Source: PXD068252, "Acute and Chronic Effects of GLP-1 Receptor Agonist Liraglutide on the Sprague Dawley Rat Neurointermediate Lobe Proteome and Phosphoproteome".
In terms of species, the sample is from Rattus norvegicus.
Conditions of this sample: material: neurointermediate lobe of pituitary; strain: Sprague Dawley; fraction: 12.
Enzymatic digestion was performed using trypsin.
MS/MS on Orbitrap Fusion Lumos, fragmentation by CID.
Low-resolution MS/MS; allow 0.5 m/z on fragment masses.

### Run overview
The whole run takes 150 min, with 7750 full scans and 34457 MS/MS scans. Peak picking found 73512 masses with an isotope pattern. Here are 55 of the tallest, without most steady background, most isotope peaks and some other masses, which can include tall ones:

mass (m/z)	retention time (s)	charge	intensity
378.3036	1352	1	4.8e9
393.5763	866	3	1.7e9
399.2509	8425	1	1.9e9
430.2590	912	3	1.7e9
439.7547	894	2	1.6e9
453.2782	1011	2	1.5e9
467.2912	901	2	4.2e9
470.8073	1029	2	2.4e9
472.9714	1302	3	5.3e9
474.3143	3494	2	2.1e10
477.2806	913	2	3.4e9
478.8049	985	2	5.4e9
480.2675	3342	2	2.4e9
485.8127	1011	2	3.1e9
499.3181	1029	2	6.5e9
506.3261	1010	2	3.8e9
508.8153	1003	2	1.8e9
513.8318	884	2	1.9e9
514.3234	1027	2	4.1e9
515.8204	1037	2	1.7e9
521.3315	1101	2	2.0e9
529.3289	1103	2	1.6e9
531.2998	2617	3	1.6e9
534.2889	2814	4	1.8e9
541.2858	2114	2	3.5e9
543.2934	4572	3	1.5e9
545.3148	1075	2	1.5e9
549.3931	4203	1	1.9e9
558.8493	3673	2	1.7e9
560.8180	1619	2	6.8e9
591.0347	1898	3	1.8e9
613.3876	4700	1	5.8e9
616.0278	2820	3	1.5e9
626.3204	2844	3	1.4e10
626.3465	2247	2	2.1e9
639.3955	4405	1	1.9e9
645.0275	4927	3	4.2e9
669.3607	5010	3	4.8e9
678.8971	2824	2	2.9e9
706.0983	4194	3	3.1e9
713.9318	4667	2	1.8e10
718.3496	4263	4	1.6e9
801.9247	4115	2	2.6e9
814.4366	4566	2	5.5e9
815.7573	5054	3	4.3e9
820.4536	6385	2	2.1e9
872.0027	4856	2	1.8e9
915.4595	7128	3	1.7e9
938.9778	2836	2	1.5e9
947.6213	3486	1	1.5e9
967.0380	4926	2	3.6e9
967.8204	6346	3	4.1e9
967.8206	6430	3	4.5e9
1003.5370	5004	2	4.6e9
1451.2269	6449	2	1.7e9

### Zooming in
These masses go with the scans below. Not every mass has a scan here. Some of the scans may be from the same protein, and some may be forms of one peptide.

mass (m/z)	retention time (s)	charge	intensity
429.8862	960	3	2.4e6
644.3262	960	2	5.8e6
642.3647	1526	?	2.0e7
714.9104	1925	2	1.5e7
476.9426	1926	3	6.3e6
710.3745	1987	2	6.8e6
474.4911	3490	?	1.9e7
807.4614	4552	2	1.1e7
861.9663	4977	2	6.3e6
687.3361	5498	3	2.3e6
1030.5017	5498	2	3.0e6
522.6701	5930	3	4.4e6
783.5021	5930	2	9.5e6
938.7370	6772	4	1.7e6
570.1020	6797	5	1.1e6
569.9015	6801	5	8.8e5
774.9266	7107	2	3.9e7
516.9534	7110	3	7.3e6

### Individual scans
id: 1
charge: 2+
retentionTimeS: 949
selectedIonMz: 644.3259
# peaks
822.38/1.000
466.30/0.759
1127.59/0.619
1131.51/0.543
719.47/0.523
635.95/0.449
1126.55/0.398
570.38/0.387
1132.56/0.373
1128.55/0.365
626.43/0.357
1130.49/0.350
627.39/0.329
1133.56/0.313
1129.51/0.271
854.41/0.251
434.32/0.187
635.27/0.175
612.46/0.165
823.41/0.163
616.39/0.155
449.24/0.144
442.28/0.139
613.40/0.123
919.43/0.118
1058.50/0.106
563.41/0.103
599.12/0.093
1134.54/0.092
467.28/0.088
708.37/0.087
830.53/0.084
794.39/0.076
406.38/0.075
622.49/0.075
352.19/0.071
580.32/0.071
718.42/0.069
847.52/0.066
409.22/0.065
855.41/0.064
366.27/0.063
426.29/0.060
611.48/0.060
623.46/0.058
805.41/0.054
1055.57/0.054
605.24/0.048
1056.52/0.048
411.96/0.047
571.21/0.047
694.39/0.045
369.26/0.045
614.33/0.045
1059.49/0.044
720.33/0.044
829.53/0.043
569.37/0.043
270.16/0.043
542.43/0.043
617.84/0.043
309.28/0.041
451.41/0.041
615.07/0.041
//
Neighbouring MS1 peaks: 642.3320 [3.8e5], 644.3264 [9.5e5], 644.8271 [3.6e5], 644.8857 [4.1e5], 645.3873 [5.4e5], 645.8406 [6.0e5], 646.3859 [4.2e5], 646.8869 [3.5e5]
ID: (tmtpro)-EC(cam)NNPPPR
ID confidence: 99%
Protein: Complement component C7 (C7, A0ABK0M8W6)
Assigned peaks: {"369.26": "y3", "466.30": "y4", "580.32": "y5", "694.39": "y6", "854.41": "y7", "434.32": "b1", "708.37": "b3", "822.38": "b4", "919.43": "b5", "352.19": "y3-NH3", "449.24": "y4-NH3", "805.41": "b4-NH3", "406.38": "a1", "794.39": "a4", "635.27": "p-H2O²⁺", "467.28": "y4 M+1", "823.41": "b4 M+1", "855.41": "y7 M+1"}

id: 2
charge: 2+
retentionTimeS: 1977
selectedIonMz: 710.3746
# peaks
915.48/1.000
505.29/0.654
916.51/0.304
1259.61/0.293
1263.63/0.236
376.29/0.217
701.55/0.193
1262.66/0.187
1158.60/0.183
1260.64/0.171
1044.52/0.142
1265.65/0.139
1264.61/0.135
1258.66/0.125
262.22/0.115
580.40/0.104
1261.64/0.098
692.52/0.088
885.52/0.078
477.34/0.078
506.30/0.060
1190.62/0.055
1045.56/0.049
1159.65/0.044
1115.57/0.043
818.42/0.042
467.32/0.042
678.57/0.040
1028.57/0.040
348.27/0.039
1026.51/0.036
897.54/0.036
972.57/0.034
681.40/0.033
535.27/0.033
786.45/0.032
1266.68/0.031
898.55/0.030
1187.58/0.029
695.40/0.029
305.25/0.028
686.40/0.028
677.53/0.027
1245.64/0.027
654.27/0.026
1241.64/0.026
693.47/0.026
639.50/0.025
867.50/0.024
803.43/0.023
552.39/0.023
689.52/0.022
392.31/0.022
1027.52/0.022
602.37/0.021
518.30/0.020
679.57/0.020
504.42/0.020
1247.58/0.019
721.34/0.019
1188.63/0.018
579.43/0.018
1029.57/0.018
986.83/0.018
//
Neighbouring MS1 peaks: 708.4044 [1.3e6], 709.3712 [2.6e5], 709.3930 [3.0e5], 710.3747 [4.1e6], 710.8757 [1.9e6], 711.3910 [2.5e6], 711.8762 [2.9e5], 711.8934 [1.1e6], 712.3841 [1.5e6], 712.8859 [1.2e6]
ID: (tmtpro)-AEPPSVSGESR
ID confidence: 99%
Protein: Paternally-expressed gene 3 protein (Peg3, A0A8I5Y6D0)
Assigned peaks: {"262.22": "y2", "535.27": "y5", "721.34": "y7", "818.42": "y8", "915.48": "y9", "1044.52": "y10", "376.29": "b1", "505.29": "b2", "602.37": "b3", "786.45": "b5", "885.52": "b6", "972.57": "b7", "1029.57": "b8", "1158.60": "b9", "1245.64": "b10", "518.30": "y5-NH3", "897.54": "y9-H2O", "1026.51": "y10-H2O", "681.40": "b4-H2O", "867.50": "b6-H2O", "348.27": "a1", "477.34": "a2", "701.55": "p-H2O²⁺", "506.30": "b2 M+1", "916.51": "y9 M+1", "1045.56": "y10 M+1", "1159.65": "b9 M+1"}

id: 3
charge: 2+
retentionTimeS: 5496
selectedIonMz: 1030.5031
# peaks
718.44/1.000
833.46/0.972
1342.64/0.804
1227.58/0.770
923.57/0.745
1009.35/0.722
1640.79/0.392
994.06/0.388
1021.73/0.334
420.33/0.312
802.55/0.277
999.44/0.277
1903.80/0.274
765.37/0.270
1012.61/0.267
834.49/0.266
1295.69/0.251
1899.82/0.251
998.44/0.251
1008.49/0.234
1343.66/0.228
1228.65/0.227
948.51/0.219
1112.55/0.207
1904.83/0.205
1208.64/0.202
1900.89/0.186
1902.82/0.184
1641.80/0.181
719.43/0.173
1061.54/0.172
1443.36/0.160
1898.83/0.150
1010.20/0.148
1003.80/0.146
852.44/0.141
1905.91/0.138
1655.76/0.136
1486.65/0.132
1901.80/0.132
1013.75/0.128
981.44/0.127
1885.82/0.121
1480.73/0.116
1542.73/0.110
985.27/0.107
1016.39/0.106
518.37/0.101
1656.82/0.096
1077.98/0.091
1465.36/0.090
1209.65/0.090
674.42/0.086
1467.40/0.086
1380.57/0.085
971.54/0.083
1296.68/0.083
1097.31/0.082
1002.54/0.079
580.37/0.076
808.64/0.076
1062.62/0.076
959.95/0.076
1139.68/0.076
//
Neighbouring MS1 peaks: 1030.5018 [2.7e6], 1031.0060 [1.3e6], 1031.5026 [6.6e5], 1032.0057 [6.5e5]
ID: (tmtpro)-DC(cam)GQSFLDDTVITER
ID confidence: 99%
Protein: Paternally-expressed gene 3 protein (Peg3, A0A8I5Y6D0)
Assigned peaks: {"518.37": "y4", "718.44": "y6", "833.46": "y7", "948.51": "y8", "1061.54": "y9", "1208.64": "y10", "1295.69": "y11", "1480.73": "y13", "1640.79": "y14", "420.33": "b1", "580.37": "b2", "765.37": "b4", "852.44": "b5", "999.44": "b6", "1112.55": "b7", "1227.58": "b8", "1342.64": "b9", "1542.73": "b11", "1655.76": "b12", "1885.82": "b14", "981.44": "b6-H2O", "971.54": "a6", "1021.73": "p-H2O²⁺", "719.43": "y6 M+1", "1062.62": "y9 M+1", "1209.65": "y10 M+1", "1228.65": "b8 M+1", "1296.68": "y11 M+1", "1343.66": "b9 M+1", "1641.80": "y14 M+1", "1656.82": "b12 M+1"}

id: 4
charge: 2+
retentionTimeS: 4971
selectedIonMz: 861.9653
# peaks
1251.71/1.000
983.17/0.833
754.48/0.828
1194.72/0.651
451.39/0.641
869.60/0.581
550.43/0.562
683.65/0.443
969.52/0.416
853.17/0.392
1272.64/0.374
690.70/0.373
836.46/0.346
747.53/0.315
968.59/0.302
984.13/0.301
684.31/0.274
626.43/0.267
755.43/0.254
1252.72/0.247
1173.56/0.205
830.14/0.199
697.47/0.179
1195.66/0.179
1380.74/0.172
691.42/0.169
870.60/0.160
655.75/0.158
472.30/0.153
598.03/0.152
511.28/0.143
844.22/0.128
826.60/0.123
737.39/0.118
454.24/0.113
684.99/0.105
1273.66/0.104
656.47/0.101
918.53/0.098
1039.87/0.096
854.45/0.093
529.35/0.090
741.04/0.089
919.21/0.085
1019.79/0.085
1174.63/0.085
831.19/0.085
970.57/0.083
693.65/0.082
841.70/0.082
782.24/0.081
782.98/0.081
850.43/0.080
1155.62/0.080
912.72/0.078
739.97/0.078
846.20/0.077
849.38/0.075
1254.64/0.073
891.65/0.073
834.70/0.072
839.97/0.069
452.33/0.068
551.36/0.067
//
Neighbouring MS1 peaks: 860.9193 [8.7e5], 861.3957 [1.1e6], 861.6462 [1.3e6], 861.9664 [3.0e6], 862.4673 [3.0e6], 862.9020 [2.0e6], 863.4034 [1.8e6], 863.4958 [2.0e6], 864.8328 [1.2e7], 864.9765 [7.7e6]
ID: TGALEGPEVDGFVK(tmtpro)
ID confidence: 99%
Protein: Secretagogin (Scgn, Q6R556)
Assigned peaks: {"451.39": "y1", "550.43": "y2", "697.47": "y3", "754.48": "y4", "869.60": "y5", "968.59": "y6", "1194.72": "y8", "598.03": "y8²⁺", "1251.71": "y9", "1380.74": "y10", "747.53": "y11²⁺", "782.98": "y12²⁺", "472.30": "b5", "529.35": "b6", "755.43": "b8", "854.45": "b9", "969.52": "b10", "1173.56": "b12", "1272.64": "b13", "454.24": "b5-H2O", "511.28": "b6-H2O", "737.39": "b8-H2O", "836.46": "b9-H2O", "1155.62": "b12-H2O", "1254.64": "b13-H2O", "626.43": "b7 or y9²⁺", "853.17": "p-H2O²⁺", "452.33": "y1 M+1", "551.36": "y2 M+1", "870.60": "y5 M+1", "970.57": "b10 M+1", "1174.63": "b12 M+1", "1195.66": "y8 M+1", "1252.72": "y9 M+1", "1273.66": "b13 M+1"}

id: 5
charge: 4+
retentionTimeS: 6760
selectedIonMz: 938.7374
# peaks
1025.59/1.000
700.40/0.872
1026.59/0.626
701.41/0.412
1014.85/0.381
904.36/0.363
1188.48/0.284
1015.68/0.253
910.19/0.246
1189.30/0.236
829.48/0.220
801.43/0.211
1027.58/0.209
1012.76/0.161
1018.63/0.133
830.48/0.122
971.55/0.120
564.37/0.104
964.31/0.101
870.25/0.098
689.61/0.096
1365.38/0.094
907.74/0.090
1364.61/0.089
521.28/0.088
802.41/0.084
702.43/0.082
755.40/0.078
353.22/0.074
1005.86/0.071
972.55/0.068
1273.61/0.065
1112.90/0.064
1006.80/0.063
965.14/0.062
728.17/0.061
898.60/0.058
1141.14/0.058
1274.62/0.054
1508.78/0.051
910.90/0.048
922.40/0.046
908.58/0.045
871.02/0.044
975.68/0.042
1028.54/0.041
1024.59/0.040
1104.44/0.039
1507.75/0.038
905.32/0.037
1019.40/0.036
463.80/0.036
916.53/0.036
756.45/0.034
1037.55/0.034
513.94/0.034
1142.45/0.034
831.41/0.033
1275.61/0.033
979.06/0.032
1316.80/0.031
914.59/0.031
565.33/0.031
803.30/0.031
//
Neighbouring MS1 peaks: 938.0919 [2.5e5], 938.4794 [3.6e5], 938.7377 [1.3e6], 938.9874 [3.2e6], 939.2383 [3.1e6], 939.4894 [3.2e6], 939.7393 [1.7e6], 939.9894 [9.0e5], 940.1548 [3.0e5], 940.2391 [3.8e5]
ID: (tmtpro)-GAMPPAPVPPGTPAPPGPAAMMPDGTLGLTPPTTER
ID confidence: 90%
Protein: Non-POU domain-containing octamer-binding protein (Nono, Q5FVM4)
Assigned peaks: {"700.40": "y6", "801.43": "y7", "914.59": "y8", "971.55": "y9", "1188.48": "y24²⁺", "1364.61": "y28²⁺", "564.37": "b3", "829.48": "b6", "1025.59": "b8", "689.61": "b12²⁺", "1018.63": "b20²⁺", "565.33": "b3 M+1", "701.41": "y6 M+1", "802.41": "y7 M+1", "830.48": "b6 M+1", "972.55": "y9 M+1", "1026.59": "b8 M+1"}

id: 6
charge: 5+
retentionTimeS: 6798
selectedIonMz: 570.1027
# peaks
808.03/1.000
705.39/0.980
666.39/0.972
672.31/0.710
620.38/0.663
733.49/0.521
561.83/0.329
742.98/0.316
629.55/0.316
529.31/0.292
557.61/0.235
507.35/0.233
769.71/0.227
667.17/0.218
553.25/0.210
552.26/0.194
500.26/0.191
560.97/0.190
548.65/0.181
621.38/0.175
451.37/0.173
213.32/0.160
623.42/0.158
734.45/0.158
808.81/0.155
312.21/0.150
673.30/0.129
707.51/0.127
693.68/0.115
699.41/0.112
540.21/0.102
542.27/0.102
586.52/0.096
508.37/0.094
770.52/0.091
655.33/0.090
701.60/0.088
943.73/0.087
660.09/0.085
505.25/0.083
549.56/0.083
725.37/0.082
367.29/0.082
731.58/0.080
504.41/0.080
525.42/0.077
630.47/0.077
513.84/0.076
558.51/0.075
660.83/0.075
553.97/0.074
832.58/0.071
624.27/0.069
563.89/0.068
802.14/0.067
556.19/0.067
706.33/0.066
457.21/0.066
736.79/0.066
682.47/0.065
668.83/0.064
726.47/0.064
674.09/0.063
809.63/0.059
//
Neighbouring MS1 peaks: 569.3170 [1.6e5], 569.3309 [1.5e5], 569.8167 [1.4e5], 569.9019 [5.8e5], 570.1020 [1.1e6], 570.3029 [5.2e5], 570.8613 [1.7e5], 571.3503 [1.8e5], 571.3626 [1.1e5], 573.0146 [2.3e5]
ID: (tmtpro)-MALLVQELLHHQWDTADDIHR isolated at M+1
ID confidence: 98%
Protein: Steroid receptor RNA activator 1 (Sra1, Q6QGW5)
Assigned peaks: {"312.21": "y2", "213.32": "y3²⁺", "540.21": "y4", "655.33": "y5", "586.52": "y14³⁺", "672.31": "y16³⁺", "742.98": "y18³⁺", "507.35": "b2", "620.38": "b3", "733.49": "b4", "832.58": "b5", "769.71": "b17³⁺", "808.03": "b18³⁺", "508.37": "b2 M+1", "621.38": "b3 M+1", "734.45": "b4 M+1"}

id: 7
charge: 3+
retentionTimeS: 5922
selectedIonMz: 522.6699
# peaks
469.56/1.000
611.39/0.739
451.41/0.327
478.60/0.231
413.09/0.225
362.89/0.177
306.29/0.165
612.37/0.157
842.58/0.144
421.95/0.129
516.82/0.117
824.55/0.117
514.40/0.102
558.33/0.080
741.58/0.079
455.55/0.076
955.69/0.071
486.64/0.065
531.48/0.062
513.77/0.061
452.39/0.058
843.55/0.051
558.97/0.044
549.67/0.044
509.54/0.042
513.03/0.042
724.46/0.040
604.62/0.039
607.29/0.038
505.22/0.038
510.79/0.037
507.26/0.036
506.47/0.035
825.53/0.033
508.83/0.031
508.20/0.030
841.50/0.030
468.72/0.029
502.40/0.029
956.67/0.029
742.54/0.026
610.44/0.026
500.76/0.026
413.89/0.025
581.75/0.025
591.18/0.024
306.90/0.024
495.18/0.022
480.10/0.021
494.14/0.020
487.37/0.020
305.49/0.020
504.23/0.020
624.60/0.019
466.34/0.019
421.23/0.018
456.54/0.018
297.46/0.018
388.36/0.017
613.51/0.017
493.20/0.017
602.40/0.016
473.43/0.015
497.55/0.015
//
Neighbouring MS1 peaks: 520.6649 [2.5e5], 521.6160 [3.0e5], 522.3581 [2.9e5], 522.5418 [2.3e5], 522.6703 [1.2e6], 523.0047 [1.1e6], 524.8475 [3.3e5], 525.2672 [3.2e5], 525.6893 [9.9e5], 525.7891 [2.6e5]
ID: (tmtpro)-ILPLTIC(cam)K(tmtpro)
ID confidence: 99%
Protein: Complement component C7 (C7, A0ABK0M8W6)
Assigned peaks: {"451.41": "y1", "611.39": "y2", "306.29": "y2²⁺", "724.46": "y3", "531.48": "b2", "741.58": "b4", "842.58": "b5", "421.95": "b5²⁺", "955.69": "b6", "478.60": "b6²⁺", "558.33": "b7²⁺", "514.40": "b2-NH3", "610.44": "b3-H2O", "824.55": "b5-H2O", "413.09": "b5-H2O²⁺ or y4²⁺", "469.56": "b6-H2O²⁺ or y5²⁺", "516.82": "p-H2O³⁺", "452.39": "y1 M+1", "612.37": "y2 M+1", "742.54": "b4 M+1", "843.55": "b5 M+1", "956.67": "b6 M+1"}

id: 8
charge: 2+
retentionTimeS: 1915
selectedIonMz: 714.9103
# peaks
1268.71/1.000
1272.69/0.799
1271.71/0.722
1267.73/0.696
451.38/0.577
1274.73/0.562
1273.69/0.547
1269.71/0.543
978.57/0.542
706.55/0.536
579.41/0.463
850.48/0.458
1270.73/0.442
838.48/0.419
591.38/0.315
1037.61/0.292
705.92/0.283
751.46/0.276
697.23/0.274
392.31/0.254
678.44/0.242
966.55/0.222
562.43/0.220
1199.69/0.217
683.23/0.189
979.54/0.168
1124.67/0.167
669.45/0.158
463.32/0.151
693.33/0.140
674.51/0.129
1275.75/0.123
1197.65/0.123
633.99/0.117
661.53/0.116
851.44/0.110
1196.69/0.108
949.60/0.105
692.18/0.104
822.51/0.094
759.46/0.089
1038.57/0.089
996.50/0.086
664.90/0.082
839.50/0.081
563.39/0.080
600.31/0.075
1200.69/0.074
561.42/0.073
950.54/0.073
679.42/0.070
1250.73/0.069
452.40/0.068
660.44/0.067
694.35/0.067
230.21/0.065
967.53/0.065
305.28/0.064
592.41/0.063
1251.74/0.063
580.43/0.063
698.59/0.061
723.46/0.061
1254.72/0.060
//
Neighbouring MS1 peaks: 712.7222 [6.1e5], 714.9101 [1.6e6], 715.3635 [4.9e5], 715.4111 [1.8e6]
ID: (tmtpro)-SAQC(cam)VQK(tmtpro)
ID confidence: 99%
Protein: Complement component C7 (C7, A0ABK0M8W6)
Assigned peaks: {"451.38": "y1", "579.41": "y2", "678.44": "y3", "838.48": "y4", "966.55": "y5", "1037.61": "y6", "392.31": "b1", "463.32": "b2", "591.38": "b3", "751.46": "b4", "850.48": "b5", "978.57": "b6", "561.42": "y2-H2O", "562.43": "y2-NH3", "660.44": "y3-H2O", "661.53": "y3-NH3", "949.60": "y5-NH3", "723.46": "a4", "822.51": "a5", "705.92": "p-H2O²⁺", "452.40": "y1 M+1", "580.43": "y2 M+1", "592.41": "b3 M+1", "679.42": "y3 M+1", "839.50": "y4 M+1", "851.44": "b5 M+1", "967.53": "y5 M+1", "979.54": "b6 M+1", "1038.57": "y6 M+1"}

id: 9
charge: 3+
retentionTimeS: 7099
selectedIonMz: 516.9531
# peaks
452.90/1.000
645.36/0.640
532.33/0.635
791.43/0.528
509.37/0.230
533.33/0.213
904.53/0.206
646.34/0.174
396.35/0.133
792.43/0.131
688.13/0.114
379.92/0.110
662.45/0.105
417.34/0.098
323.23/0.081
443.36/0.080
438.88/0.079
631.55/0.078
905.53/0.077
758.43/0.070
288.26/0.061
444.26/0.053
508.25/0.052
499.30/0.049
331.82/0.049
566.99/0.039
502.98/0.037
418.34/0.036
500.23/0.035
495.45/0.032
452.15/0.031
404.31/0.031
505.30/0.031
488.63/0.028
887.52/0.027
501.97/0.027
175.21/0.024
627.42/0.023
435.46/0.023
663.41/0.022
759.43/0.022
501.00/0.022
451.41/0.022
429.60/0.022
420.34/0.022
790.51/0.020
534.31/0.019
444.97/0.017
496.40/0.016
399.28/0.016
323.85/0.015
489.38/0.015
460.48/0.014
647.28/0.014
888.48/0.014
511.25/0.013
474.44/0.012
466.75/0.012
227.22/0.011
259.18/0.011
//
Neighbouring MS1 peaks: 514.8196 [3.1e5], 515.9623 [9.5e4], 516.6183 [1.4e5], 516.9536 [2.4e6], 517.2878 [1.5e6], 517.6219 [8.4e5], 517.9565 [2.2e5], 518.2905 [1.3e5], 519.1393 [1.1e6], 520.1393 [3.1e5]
ID: (tmtpro)-DIEEIIDELR
ID confidence: 99%
Protein: NADH dehydrogenase [ubiquinone] flavoprotein 2, mitochondrial (Ndufv2, P19234)
Assigned peaks: {"175.21": "y1", "288.26": "y2", "417.34": "y3", "532.33": "y4", "645.36": "y5", "323.23": "y5²⁺", "758.43": "y6", "379.92": "y6²⁺", "887.52": "y7", "420.34": "b1", "662.45": "b3", "791.43": "b4", "396.35": "b4²⁺", "904.53": "b5", "452.90": "b5²⁺", "566.99": "b7²⁺", "631.55": "b8²⁺", "688.13": "b9²⁺", "627.42": "y5-H2O", "505.30": "a2", "418.34": "y3 M+1", "646.34": "y5 M+1", "663.41": "b3 M+1", "759.43": "y6 M+1", "792.43": "b4 M+1", "888.48": "y7 M+1", "905.53": "b5 M+1"}

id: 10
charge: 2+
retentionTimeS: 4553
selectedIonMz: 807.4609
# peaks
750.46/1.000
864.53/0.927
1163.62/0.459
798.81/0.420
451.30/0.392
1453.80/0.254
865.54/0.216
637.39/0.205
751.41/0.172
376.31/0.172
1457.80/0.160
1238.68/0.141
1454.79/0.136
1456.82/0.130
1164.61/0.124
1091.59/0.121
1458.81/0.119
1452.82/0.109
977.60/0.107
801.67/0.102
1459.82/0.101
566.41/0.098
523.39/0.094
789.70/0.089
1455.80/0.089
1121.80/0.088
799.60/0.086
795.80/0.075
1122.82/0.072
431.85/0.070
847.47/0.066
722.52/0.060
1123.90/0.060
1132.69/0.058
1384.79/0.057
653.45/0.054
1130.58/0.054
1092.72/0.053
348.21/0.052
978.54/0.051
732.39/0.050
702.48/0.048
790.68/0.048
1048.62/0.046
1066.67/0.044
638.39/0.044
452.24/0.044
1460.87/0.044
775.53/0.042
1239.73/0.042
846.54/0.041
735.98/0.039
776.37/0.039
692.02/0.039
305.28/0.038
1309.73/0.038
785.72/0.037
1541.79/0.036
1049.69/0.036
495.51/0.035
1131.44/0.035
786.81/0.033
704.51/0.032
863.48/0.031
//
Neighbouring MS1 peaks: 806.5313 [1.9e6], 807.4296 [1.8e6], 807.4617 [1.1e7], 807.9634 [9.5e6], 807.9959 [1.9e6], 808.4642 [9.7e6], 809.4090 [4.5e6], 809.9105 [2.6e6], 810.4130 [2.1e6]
ID: (tmtpro)-AFNINPSDK(tmtpro)
ID confidence: 99%
Protein: Lysosome-associated membrane glycoprotein 1 (Lamp1, P14562)
Assigned peaks: {"451.30": "y1", "566.41": "y2", "653.45": "y3", "750.46": "y4", "864.53": "y5", "977.60": "y6", "1091.59": "y7", "1238.68": "y8", "376.31": "b1", "523.39": "b2", "637.39": "b3", "1048.62": "b7", "1163.62": "b8", "348.21": "a1", "722.52": "a4", "798.81": "p-H2O²⁺", "452.24": "y1 M+1", "638.39": "b3 M+1", "751.41": "y4 M+1", "865.54": "y5 M+1", "978.54": "y6 M+1", "1049.69": "b7 M+1", "1092.72": "y7 M+1", "1164.61": "b8 M+1", "1239.73": "y8 M+1"}

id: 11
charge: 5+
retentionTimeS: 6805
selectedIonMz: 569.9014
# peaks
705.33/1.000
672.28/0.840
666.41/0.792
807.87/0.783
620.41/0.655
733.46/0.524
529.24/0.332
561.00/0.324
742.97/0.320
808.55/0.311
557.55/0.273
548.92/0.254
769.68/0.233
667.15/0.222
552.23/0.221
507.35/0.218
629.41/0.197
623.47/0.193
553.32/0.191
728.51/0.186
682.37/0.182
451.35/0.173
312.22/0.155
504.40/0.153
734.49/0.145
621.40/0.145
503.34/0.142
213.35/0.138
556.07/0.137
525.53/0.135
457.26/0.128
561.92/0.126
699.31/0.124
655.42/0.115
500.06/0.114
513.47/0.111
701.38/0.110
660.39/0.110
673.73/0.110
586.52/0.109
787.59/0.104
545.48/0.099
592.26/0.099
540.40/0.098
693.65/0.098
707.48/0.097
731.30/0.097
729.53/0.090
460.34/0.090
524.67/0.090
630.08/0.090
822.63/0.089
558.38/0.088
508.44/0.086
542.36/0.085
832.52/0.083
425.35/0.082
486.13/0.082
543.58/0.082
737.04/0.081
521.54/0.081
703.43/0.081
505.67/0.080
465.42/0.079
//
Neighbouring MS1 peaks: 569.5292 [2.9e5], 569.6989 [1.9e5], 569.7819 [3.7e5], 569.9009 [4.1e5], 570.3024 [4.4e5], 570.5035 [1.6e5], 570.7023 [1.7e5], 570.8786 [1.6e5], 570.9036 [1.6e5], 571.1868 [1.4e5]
ID: (tmtpro)-MALLVQELLHHQWDTADDIHR
ID confidence: 95%
Protein: Steroid receptor RNA activator 1 (Sra1, Q6QGW5)
Assigned peaks: {"312.22": "y2", "425.35": "y3", "540.40": "y4", "655.42": "y5", "465.42": "y11³⁺", "822.63": "y13²⁺", "672.28": "y16³⁺", "705.33": "y17³⁺", "742.97": "y18³⁺", "507.35": "b2", "620.41": "b3", "733.46": "b4", "832.52": "b5", "807.87": "b18³⁺", "508.44": "b2 M+1", "621.40": "b3 M+1", "734.49": "b4 M+1"}

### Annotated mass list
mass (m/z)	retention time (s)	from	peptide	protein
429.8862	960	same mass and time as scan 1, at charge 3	(tmtpro)-EC(cam)NNPPPR	Complement component C7 (A0ABK0M8W6)
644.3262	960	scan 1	(tmtpro)-EC(cam)NNPPPR	Complement component C7 (A0ABK0M8W6)
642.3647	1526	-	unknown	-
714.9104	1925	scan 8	(tmtpro)-SAQC(cam)VQK(tmtpro)	Complement component C7 (A0ABK0M8W6)
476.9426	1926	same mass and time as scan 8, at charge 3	(tmtpro)-SAQC(cam)VQK(tmtpro)	Complement component C7 (A0ABK0M8W6)
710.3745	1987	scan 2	(tmtpro)-AEPPSVSGESR	Peg3
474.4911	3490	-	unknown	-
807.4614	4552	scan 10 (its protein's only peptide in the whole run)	(tmtpro)-AFNINPSDK(tmtpro)	Lamp1 (rests on one peptide)
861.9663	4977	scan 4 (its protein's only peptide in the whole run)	TGALEGPEVDGFVK(tmtpro)	Scgn (rests on one peptide)
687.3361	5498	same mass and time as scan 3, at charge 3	(tmtpro)-DC(cam)GQSFLDDTVITER	Peg3
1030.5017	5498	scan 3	(tmtpro)-DC(cam)GQSFLDDTVITER	Peg3
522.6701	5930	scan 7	(tmtpro)-ILPLTIC(cam)K(tmtpro)	Complement component C7 (A0ABK0M8W6)
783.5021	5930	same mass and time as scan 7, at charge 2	(tmtpro)-ILPLTIC(cam)K(tmtpro)	Complement component C7 (A0ABK0M8W6)
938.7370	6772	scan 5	(tmtpro)-GAMPPAPVPPGTPAPPGPAAMMPDGTLGLTPPTTER	Nono
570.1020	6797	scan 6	(tmtpro)-MALLVQELLHHQWDTADDIHR isolated at M+1	Sra1
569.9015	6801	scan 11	(tmtpro)-MALLVQELLHHQWDTADDIHR	Sra1
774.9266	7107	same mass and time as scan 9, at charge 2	(tmtpro)-DIEEIIDELR	Ndufv2
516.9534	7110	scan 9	(tmtpro)-DIEEIIDELR	Ndufv2

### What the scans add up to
- Scans 1, 7 and 8: 3 peptides of Complement component C7 (C7, A0ABK0M8W6). These scans cover residues 502-509, 665-671 and 718-725 of its 824 residues.
- Scans 2 and 3: 2 peptides of Paternally-expressed gene 3 protein (Peg3, A0A8I5Y6D0). These scans cover residues 868-878 and 1410-1424 of its 1660 residues.